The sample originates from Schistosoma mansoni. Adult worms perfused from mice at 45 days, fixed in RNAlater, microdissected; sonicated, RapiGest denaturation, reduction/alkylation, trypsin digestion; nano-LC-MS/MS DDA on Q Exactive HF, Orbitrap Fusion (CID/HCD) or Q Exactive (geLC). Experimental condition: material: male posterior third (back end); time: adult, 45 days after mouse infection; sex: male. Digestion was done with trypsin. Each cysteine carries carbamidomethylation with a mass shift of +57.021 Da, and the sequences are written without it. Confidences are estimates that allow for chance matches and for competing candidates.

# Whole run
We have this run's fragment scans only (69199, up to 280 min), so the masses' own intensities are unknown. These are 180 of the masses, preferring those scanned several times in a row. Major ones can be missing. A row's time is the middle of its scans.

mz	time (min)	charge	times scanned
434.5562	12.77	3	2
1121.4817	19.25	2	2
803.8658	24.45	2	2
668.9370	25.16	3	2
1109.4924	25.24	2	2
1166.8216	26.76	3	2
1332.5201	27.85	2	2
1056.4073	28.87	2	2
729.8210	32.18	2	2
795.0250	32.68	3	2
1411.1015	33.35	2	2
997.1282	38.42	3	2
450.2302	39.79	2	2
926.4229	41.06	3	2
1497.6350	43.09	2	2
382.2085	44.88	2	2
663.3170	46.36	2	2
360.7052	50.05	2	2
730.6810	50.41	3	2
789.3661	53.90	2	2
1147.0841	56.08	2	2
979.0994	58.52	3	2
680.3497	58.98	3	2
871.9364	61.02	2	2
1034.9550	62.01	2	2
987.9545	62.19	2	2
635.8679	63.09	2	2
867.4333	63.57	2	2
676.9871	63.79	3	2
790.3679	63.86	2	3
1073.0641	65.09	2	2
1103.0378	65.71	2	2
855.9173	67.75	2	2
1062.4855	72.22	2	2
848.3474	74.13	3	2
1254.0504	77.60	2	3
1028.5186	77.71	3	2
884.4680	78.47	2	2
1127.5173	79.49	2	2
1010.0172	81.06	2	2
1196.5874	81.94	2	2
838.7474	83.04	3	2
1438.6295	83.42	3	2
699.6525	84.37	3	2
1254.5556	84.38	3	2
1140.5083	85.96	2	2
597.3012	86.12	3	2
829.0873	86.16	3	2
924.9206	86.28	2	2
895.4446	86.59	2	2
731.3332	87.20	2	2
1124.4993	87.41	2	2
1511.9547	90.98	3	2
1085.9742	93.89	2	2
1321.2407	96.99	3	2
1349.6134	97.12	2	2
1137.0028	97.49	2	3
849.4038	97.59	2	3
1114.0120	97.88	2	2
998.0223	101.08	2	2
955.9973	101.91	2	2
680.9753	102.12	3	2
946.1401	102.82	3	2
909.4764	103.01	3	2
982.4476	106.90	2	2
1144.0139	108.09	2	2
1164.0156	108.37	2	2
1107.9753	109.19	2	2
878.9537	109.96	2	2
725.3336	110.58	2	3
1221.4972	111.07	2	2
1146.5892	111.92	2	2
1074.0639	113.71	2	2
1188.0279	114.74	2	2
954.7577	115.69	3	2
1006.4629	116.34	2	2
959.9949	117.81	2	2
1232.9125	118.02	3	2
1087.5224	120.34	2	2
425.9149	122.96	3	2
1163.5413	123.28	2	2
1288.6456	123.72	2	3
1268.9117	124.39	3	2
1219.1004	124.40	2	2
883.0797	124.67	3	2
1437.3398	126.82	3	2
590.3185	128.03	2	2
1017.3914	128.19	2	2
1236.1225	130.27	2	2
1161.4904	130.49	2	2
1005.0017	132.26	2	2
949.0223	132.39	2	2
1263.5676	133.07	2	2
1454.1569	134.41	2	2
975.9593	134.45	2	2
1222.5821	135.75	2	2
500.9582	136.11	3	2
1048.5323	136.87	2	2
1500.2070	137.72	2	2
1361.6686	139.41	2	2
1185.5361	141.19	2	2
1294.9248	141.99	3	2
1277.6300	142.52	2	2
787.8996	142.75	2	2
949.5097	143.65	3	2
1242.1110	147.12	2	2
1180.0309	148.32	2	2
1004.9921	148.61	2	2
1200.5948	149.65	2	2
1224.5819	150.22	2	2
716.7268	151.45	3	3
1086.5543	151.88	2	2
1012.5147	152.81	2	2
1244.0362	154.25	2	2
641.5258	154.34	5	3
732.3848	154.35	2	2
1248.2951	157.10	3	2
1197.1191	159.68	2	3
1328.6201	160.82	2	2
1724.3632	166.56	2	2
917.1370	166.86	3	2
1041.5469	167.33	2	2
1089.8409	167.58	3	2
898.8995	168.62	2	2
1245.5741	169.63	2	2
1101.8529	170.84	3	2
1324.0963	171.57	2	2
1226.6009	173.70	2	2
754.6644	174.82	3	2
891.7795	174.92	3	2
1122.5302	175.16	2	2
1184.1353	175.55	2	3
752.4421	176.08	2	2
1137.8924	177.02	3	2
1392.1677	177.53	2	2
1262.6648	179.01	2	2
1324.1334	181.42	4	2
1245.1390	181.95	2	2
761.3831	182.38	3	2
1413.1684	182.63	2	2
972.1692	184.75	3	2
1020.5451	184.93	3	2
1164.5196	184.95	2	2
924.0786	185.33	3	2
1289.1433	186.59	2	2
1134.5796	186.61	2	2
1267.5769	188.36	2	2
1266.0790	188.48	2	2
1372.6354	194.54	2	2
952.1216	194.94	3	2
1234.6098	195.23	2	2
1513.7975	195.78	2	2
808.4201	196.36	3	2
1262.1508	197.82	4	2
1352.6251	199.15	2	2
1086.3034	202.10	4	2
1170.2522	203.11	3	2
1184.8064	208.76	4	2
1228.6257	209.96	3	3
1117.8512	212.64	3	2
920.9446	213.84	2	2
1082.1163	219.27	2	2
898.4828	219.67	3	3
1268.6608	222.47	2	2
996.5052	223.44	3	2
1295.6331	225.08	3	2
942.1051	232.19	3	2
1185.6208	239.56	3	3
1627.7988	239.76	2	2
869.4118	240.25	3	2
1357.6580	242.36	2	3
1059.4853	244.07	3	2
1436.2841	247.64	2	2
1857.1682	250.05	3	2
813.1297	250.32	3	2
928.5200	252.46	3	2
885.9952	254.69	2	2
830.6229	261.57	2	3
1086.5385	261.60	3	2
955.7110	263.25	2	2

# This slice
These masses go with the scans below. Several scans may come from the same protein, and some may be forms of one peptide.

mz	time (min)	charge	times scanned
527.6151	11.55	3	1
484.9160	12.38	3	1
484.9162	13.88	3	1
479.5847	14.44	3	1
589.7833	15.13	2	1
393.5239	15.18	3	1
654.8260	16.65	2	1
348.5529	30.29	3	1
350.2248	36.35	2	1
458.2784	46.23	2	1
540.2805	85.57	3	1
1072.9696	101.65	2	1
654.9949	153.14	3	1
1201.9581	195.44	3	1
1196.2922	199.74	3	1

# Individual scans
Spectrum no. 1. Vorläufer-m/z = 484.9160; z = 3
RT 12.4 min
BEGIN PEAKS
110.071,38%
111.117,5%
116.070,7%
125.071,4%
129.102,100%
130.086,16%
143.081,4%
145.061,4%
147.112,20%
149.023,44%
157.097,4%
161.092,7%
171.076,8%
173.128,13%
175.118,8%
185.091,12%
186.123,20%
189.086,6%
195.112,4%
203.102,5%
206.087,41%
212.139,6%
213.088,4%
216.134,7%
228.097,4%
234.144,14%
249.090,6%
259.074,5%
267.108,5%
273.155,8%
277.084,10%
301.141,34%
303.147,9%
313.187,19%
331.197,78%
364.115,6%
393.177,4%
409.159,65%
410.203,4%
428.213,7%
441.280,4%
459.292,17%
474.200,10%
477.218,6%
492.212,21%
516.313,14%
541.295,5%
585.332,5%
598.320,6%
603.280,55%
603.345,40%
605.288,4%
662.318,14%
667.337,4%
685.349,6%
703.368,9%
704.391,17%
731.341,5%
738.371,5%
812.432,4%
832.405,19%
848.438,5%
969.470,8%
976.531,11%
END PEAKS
Ranked matches:
1) KM(+15.99)ESLGSTSGKPSK - very strong
Protein: Peptidyl-prolyl cis-trans isomerase (Q26565)
Fragment assignments: y1-H2O 129.102; y3 331.197; y6 603.345; b4 492.212; y1 147.112; y3-H2O 313.187; y4 459.292; y7 704.391; y1-NH3 130.086; y5 516.313; y2 234.144; b6 662.318; b4-H2O 474.200; b5++ 303.147; SGK internal 273.155; y2-H2O 216.134; b4-CH4SO 428.213; b7-CH4SO 685.349; b2-CH4SO 212.139; M(+15.99)ES internal 364.115; b6-CH4SO 598.320; y6-H2O 585.332; y9 848.438; b7-H2O 731.341; b5-CH4SO 541.295; y4-H2O 441.280; y3-H2O++ 157.097

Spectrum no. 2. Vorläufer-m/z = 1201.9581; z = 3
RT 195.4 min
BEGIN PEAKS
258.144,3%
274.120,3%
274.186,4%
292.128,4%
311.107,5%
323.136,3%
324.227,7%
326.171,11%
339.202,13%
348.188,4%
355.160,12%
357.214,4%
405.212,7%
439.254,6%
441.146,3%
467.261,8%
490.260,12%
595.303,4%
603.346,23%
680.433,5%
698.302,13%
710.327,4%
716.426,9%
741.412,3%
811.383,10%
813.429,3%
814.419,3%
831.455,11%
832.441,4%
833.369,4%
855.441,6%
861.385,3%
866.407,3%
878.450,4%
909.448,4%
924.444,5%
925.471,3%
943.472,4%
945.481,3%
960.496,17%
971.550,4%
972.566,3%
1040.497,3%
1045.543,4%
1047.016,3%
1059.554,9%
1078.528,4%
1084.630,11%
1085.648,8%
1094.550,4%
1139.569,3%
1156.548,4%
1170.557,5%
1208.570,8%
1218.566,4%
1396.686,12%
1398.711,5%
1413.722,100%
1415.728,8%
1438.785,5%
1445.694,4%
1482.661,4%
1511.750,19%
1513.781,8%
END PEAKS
Ranked matches:
1) LKDPLLYQLPLQQTEYM(+15.99)VPEQVEDILNQTK selected as M+1 - weak
2) LKDPLLYQLP(+15.99)LQQTEYMVPEQVEDILNQTK selected as M+1 - very weak
The site of the modification is ambiguous.
Protein: Calcium uniporter protein (A0A3Q0KH70), if the peptide is right
Fragment assignments, taking the likeliest candidate: y12 1413.722; y5 603.346; y8 960.496; b3-H2O 339.202; PEQ internal 355.160; y4 490.260; y12-NH3 1396.686; DPL internal 326.171; y7 831.455; b9 1084.630; y9 1059.554; y6 716.426; PLQQ internal 467.261; LYQ internal 405.212; PLL internal 324.227; DPLL internal 439.254; YM(+15.99) internal 311.107; b6 680.433; b8 971.550; y8-NH3 943.472; YQ internal 292.128; b3 357.214; y7-NH3 814.419

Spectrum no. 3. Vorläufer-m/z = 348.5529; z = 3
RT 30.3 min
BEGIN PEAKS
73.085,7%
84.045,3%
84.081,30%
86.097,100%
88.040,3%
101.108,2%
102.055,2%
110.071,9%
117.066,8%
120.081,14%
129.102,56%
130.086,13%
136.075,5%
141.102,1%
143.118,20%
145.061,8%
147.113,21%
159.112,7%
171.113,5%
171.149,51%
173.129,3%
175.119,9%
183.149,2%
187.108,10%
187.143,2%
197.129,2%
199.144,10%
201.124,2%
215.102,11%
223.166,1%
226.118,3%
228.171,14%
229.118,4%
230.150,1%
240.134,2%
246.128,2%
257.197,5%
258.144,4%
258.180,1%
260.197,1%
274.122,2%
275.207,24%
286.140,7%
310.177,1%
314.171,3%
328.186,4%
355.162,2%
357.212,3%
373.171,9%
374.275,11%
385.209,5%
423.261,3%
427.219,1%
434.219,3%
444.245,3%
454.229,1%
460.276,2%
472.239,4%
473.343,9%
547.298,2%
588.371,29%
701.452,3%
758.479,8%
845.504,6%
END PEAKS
Ranked matches:
1) VVSGIDVVKK - very strong
Protein: Peptidyl-prolyl cis-trans isomerase (Q26565)
Fragment assignments: immonium L/I 86.097; y1-H2O 129.102; a2 171.149; immonium K-NH3 84.081; y5 588.371; y2 275.207; y1 147.113; GI-CO internal 143.118; VK internal 228.171; y1-NH3 130.086; y3 374.275; DV internal 215.102; b2 199.144; VS internal 187.108; SGID internal 373.171; y4 473.343; y7 758.479; SG internal 145.061; SG-CO internal 117.066; GID internal 286.140; VS-CO internal 159.112; y8 845.504; GIDV internal 385.209; GI internal 171.113; y2-H2O 257.197; SGI internal 258.144; IDV internal 328.186; ID internal 229.118; y6 701.452; DVV internal 314.171; immonium D 88.040; VSGI internal 357.212; y8++ 423.261; immonium K 101.108; ID-CO internal 201.124; SGI-H2O internal 240.134; a3 258.180

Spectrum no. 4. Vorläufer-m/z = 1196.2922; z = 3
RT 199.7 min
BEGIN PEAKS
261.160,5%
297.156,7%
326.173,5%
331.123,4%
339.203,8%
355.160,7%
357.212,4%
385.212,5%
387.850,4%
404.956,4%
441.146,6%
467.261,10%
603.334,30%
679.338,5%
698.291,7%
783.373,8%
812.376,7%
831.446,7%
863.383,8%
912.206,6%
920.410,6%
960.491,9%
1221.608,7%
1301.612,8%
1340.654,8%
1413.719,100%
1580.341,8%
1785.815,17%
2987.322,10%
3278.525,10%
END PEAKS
Ranked matches:
1) LKDPLLYQLPLQQTEYMVPEQVEDILNQTK - weak
Protein: Calcium uniporter protein (A0A3Q0KH70), if the peptide is right
Fragment assignments: y12 1413.719; y5 603.334; y8 960.491; b3-H2O 339.203; y7 831.446; PEQ internal 355.160; PEQVED internal 698.291; b3 357.212

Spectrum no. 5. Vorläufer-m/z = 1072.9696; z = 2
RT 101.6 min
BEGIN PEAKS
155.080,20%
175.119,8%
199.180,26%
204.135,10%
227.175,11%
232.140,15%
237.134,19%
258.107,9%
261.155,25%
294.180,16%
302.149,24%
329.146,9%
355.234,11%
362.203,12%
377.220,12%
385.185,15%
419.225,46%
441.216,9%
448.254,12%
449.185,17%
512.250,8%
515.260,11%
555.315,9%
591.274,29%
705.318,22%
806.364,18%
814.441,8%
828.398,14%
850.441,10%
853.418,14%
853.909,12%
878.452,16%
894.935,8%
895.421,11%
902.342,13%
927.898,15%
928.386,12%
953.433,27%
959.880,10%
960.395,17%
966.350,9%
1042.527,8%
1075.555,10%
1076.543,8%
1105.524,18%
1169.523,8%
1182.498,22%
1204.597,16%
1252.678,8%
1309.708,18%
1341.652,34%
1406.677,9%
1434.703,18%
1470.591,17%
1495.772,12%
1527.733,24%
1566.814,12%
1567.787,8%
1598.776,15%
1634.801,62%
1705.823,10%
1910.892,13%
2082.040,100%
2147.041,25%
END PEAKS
Ranked matches:
1) IIPGFM(+15.99)CQGGDFTNGDGTGGK - very strong
Protein: Peptidyl-prolyl cis-trans isomerase (Q26565)
Fragment assignments: y5 419.225; y7 591.274; y10 953.433; a2 199.180; y3 261.155; PGF internal 302.149; y13 1182.498; y8 705.318; y9 806.364; y15 1470.591; PGFM(+15.99) internal 449.185; y4 362.203; b2 227.175; y19++ 959.880; y2 204.135

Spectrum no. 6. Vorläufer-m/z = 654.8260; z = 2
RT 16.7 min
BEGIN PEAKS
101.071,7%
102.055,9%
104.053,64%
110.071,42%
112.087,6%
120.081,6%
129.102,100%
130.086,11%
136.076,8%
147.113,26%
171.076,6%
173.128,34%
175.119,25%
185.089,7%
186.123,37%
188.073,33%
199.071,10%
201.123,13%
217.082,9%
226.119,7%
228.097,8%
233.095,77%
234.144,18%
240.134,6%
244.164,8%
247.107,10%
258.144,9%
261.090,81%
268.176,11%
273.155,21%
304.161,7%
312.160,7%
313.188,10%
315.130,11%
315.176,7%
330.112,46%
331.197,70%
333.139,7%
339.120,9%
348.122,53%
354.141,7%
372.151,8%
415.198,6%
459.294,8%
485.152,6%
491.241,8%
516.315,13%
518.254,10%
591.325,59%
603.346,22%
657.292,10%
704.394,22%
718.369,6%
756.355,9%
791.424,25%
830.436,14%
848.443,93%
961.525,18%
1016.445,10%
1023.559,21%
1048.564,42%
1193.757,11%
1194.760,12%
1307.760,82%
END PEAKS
Relative to scan 1, the neutral mass is about 144.09 Da lighter. Shared peaks include scan 1's y1, y2, y3, y4, y5, y6, y7 and y9. Moved by the same mass: scan 1's b4 to 348.122 (b3 here).
Ranked matches:
1) MESLGSTSGKPSK - very strong
Protein: Peptidyl-prolyl cis-trans isomerase (Q26565)
Fragment assignments: y1-H2O 129.102; y9 848.443; b2 261.090; a2 233.095; y3 331.197; immonium M 104.053; b3 348.122; b3-H2O 330.112; y11 1048.564; GK internal 186.123; SL-CO internal 173.128; y1 147.113; y8 791.424; y6 603.346; y7 704.394; SGK internal 273.155; y2 234.144; y10 961.525; y9-H2O 830.436; SL internal 201.123; y5 516.315; y1-NH3 130.086; y3-H2O 313.188; ES-H2O internal 199.071; ES internal 217.082; immonium E 102.055; SLG internal 258.144; y4 459.294; GSTS internal 333.139; SLG-H2O internal 240.134

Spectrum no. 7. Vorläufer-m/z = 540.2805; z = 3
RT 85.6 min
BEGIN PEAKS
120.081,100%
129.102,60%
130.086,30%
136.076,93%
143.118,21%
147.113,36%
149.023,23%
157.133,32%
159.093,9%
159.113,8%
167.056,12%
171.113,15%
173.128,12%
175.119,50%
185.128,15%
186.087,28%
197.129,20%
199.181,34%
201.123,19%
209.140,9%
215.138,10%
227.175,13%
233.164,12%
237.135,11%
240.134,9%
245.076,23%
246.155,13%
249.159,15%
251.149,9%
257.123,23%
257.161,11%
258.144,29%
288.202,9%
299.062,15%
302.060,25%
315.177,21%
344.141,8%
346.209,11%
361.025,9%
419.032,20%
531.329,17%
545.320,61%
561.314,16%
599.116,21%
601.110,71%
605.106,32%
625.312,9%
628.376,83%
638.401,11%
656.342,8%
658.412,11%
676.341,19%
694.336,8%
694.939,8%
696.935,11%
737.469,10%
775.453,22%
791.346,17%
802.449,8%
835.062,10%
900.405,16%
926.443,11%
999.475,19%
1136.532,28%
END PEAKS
Ranked matches:
1) LANAIHVDEFYAQK - very strong
Protein: Calcium uniporter protein (A0A3Q0KH70)
Fragment assignments: immonium F 120.081; immonium Y 136.076; y1-H2O 129.102; y1 147.113; a2 157.133; y1-NH3 130.086; y2-NH3 258.144; y9 1136.532; ANA internal 257.123; y8 999.475; y7 900.405; b2 185.128; y3 346.209; y2-H2O 257.161; y10++ 625.312; y5 656.342

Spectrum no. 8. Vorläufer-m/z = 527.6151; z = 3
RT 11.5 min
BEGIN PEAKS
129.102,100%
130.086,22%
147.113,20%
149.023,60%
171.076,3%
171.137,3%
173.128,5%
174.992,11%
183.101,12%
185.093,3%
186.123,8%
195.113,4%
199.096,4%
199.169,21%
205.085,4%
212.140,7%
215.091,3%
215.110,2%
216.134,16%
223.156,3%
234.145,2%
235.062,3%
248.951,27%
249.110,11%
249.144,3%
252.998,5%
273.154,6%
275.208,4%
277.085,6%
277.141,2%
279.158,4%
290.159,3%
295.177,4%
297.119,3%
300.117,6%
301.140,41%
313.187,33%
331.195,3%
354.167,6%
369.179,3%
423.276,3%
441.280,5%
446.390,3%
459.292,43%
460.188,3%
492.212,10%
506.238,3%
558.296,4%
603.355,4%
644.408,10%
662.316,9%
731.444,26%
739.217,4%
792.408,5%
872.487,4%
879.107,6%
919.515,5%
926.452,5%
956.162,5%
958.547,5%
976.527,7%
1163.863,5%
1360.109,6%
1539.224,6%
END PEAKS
Against scan 1, this peptide measures about 128.10 Da heavier. The peaks in common include scan 1's b4, b6 and y1. Shifted by that mass: scan 1's y3 to 459.292 (y4 here), y5 to 644.408 (y6 here), y6 to 731.444 (y7 here).
Ranked matches:
1) KM(+15.99)ESLGSTSGKPSKK - very strong
Protein: Peptidyl-prolyl cis-trans isomerase (Q26565)
Fragment assignments: y1-H2O 129.102; y4 459.292; KPS internal 313.187; y7 731.444; y1-NH3 130.086; y1 147.113; b4 492.212; y6 644.408; b6 662.316; b2-CH4SO 212.140; SGK internal 273.154; y4-H2O 441.280; y9 919.515; y2 275.208; KPS-H2O internal 295.177

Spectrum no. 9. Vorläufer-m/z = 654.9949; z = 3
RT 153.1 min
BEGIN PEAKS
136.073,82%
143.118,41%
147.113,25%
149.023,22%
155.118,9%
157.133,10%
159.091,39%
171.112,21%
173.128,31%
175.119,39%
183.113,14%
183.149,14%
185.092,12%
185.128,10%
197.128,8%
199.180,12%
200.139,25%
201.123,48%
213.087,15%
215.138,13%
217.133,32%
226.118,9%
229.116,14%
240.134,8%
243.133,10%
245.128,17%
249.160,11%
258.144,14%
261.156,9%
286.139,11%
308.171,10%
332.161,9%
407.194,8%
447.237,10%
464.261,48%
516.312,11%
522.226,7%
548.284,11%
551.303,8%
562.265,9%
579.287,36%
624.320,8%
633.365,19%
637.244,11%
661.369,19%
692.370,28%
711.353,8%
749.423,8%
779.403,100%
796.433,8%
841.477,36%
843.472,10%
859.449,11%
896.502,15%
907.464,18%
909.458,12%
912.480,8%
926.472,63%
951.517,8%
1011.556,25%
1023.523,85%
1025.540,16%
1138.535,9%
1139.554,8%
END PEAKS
Ranked matches: unidentified
Seems to contain ions of: GIDPFSLDAFAR [z=2] - b2 171.112; y1 175.119; b3 286.139; y4 464.261; y5 579.287; y6 692.370; y7 779.403; y8 926.472; y9 1023.523

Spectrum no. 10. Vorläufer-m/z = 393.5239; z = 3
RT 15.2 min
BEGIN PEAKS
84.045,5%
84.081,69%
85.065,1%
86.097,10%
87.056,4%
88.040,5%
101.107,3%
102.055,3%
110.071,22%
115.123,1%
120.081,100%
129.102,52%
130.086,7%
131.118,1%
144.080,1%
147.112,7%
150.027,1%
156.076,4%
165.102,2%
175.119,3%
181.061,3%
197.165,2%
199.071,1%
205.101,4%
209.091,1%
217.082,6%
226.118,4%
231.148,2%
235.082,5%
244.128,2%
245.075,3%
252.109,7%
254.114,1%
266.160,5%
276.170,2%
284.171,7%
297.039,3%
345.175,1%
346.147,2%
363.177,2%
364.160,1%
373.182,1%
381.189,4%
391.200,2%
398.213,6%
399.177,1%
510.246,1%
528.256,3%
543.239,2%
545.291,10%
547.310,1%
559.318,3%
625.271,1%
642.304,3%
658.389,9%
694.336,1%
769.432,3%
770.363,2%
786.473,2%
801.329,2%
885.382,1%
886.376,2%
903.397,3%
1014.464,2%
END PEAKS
Ranked matches:
1) FKDENFNHK - very strong
Protein: Peptidyl-prolyl cis-trans isomerase (Q26565)
Fragment assignments: immonium F 120.081; immonium K-NH3 84.081; y1-H2O 129.102; immonium H 110.071; y2 284.171; y1-NH3 130.086; b4-NH3++ 252.109; y1 147.112; y3 398.213; DE-CO internal 217.082; y2-H2O 266.160; immonium E-H2O 84.045; immonium D 88.040; immonium N 87.056; y3-NH3 381.189; immonium E 102.055; DE internal 245.075; y7 903.397; immonium K 101.107; y5-NH3 642.304; y4-NH3 528.256; b3 391.200; KD internal 244.128; b2 276.170; y6-H2O 770.363; y8-NH3 1014.464; y7-NH3 886.376; b3-H2O 373.182; FNH internal 399.177; y7-H2O 885.382

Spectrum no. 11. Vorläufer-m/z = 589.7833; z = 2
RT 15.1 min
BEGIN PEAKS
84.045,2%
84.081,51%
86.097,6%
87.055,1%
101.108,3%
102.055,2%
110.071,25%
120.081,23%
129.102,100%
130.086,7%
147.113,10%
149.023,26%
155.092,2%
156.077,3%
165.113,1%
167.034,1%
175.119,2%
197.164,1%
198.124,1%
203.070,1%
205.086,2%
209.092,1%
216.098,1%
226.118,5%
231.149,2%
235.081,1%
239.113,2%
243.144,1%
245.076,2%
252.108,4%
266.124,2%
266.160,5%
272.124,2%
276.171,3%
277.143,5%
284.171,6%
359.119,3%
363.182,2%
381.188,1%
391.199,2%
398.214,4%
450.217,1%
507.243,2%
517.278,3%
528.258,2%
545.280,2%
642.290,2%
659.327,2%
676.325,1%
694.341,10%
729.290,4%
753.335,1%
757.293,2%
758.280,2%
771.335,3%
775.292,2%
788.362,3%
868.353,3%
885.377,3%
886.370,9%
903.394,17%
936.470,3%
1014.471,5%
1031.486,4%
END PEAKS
Same neutral mass as scan 10, at another charge and at about the same time. Shared peaks include that scan's b2, b3, y1, y2, y3 and y7.
Ranked matches:
1) FKDENFNHK - very strong
Protein: Peptidyl-prolyl cis-trans isomerase (Q26565)
Fragment assignments: y1-H2O 129.102; immonium K-NH3 84.081; immonium H 110.071; immonium F 120.081; y7 903.394; y1 147.113; y7-NH3 886.370; y1-NH3 130.086; y2 284.171; y2-H2O 266.160; y8-NH3 1014.471; y8 1031.486; b4-NH3++ 252.108; y3 398.214; b2 276.171; DEN internal 359.119; y6 788.362; immonium K 101.108; y7-H2O 885.377; y6-NH3 771.335; y5-NH3 642.290; y5 659.327; y4 545.280; b3 391.199; y4-NH3 528.258; immonium E-H2O 84.045; immonium E 102.055; y8-H2O++ 507.243; y3-NH3 381.188; immonium N 87.055

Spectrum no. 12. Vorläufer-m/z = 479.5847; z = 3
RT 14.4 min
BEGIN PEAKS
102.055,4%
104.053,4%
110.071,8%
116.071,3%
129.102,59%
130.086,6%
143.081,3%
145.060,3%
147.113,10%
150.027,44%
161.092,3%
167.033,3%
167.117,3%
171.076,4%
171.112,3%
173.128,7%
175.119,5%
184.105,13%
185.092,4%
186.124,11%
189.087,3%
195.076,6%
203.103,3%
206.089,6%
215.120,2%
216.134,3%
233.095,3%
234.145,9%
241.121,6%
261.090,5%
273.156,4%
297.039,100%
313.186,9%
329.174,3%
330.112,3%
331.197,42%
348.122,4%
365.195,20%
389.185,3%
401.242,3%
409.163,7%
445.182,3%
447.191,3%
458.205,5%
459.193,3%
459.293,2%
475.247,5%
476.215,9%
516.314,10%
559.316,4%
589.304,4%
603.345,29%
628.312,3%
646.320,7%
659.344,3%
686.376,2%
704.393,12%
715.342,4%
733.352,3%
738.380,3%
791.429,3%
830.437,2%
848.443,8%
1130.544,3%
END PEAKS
Compared with scan 1, this peptide measures about 15.99 Da lighter. Shared peaks include that scan's y1, y2, y3, y4, y5, y6, y7 and y9. Moved by the same mass: scan 1's b4 to 476.215, b6 to 646.320.
Ranked matches:
1) KMESLGSTSGKPSK - very strong
Protein: Peptidyl-prolyl cis-trans isomerase (Q26565)
Fragment assignments: y1-H2O 129.102; y3 331.197; y6 603.345; y7 704.393; y5 516.314; y1 147.113; b4 476.215; y2 234.145; y3-H2O 313.186; y9 848.443; b6 646.320; y1-NH3 130.086; b4-H2O 458.205; MES internal 348.122; SGK internal 273.156; immonium M 104.053; b5 589.304; immonium E 102.055; b7-H2O 715.342; b4-NH3 459.193; b6-H2O 628.312; b7 733.352; y2-H2O 216.134; y8 791.429; b3 389.185; MES-H2O internal 330.112; y4 459.293; y9-H2O 830.437; y7-H2O 686.376

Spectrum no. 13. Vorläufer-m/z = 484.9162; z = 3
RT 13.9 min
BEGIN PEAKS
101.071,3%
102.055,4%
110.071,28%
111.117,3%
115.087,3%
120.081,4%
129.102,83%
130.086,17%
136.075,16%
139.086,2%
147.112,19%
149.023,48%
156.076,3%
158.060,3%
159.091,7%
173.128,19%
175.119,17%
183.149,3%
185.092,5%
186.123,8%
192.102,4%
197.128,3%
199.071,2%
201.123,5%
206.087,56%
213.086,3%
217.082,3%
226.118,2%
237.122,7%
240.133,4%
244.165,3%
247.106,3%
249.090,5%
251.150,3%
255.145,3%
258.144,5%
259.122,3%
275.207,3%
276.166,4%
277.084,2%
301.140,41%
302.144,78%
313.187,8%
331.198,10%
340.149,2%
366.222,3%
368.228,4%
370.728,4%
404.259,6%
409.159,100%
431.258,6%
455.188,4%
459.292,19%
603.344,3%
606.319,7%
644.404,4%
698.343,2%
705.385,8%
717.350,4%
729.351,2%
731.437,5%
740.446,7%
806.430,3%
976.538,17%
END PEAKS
Relative to scan 8, the neutral mass is about 128.10 Da lighter. The peaks in common include scan 8's y1, y2, y4, y6 and y7.
Ranked matches:
1) M(+15.99)ESLGSTSGKPSKK - strong
Protein: Peptidyl-prolyl cis-trans isomerase (Q26565)
Fragment assignments: y1-H2O 129.102; y4 459.292; y1 147.112; y1-NH3 130.086; y10 976.538; a2 249.090; y7 731.437; immonium E 102.055; y6 644.404; y2 275.207; b2-CH4SO 213.086; y7++ 366.222; b2 277.084

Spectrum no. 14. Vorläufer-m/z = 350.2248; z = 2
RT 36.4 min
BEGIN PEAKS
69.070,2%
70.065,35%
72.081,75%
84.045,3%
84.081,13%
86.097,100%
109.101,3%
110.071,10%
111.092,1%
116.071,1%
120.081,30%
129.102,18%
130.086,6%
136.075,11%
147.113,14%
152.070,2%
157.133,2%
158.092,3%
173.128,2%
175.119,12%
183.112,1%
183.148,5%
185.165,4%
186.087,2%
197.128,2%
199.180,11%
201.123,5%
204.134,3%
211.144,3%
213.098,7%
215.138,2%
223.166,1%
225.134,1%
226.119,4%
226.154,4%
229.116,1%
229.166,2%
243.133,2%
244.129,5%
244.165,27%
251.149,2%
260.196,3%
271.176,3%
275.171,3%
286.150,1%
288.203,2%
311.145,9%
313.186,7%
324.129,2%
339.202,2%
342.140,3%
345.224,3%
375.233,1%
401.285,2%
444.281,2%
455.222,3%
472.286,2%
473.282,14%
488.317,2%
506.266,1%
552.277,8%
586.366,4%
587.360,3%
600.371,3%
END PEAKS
Ranked matches: not identified

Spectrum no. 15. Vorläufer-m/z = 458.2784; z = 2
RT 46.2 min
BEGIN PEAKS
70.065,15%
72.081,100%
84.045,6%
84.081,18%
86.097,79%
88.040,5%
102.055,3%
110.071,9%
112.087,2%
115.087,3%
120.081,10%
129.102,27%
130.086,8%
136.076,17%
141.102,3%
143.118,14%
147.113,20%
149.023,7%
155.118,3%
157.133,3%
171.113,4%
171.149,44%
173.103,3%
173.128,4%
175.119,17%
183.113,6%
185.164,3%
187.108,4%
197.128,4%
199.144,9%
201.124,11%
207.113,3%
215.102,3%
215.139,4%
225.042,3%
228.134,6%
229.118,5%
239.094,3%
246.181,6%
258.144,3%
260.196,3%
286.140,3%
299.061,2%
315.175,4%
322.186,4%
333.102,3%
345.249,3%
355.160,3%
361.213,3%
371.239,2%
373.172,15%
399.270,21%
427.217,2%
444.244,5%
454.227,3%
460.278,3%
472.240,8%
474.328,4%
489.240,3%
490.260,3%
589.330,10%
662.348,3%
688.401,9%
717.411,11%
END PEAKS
Against scan 3, the neutral mass is about 128.09 Da lighter. The peaks in common include scan 3's b2 and y1. Moved by the same mass: that scan's y3 to 246.181 (y2 here), y4 to 345.249 (y3 here), y5 to 460.278 (y4 here), y8 to 717.411 (y7 here).
Ranked matches:
1) VVSGIDVVK - very strong
Protein: Peptidyl-prolyl cis-trans isomerase (Q26565)
Fragment assignments: immonium V 72.081; immonium L/I 86.097; a2 171.149; y1-H2O 129.102; y1 147.113; immonium K-NH3 84.081; SGID internal 373.172; GI-CO internal 143.118; ID-CO internal 201.124; y7 717.411; b2 199.144; y1-NH3 130.086; y2 246.181; immonium D 88.040; ID internal 229.118; VS internal 187.108; GI internal 171.113; GID internal 286.140; y3 345.249; SGI internal 258.144; y4 460.278; DV internal 215.102

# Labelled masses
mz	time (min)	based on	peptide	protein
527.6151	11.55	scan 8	KM(+15.99)ESLGSTSGKPSKK	Peptidyl-prolyl cis-trans isomerase (Q26565)
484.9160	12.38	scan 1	KM(+15.99)ESLGSTSGKPSK	Peptidyl-prolyl cis-trans isomerase (Q26565)
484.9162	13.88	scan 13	M(+15.99)ESLGSTSGKPSKK	Peptidyl-prolyl cis-trans isomerase (Q26565)
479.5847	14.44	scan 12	KMESLGSTSGKPSK	Peptidyl-prolyl cis-trans isomerase (Q26565)
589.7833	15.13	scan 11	FKDENFNHK	Peptidyl-prolyl cis-trans isomerase (Q26565)
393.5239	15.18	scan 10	FKDENFNHK	Peptidyl-prolyl cis-trans isomerase (Q26565)
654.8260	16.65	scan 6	MESLGSTSGKPSK	Peptidyl-prolyl cis-trans isomerase (Q26565)
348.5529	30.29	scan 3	VVSGIDVVKK	Peptidyl-prolyl cis-trans isomerase (Q26565)
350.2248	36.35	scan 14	unlabelled	-
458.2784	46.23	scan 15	VVSGIDVVK	Peptidyl-prolyl cis-trans isomerase (Q26565)
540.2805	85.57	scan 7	LANAIHVDEFYAQK	Calcium uniporter protein (A0A3Q0KH70)
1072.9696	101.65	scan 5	IIPGFM(+15.99)CQGGDFTNGDGTGGK	Peptidyl-prolyl cis-trans isomerase (Q26565)
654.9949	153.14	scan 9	unlabelled	-
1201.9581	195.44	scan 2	LKDPLLYQLPLQQTEYM(+15.99)VPEQVEDILNQTK selected as M+1 (uncertain)	Calcium uniporter protein (A0A3Q0KH70), if the peptide is right
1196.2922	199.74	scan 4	LKDPLLYQLPLQQTEYMVPEQVEDILNQTK (uncertain)	Calcium uniporter protein (A0A3Q0KH70), if the peptide is right

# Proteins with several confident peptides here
- Scans 1, 3, 5, 6, 8, 10, 11, 12, 13 and 15: 8 peptides of Peptidyl-prolyl cis-trans isomerase (Q26565). These scans cover residues 54-74, 81-89 and 129-152 of its 161 residues.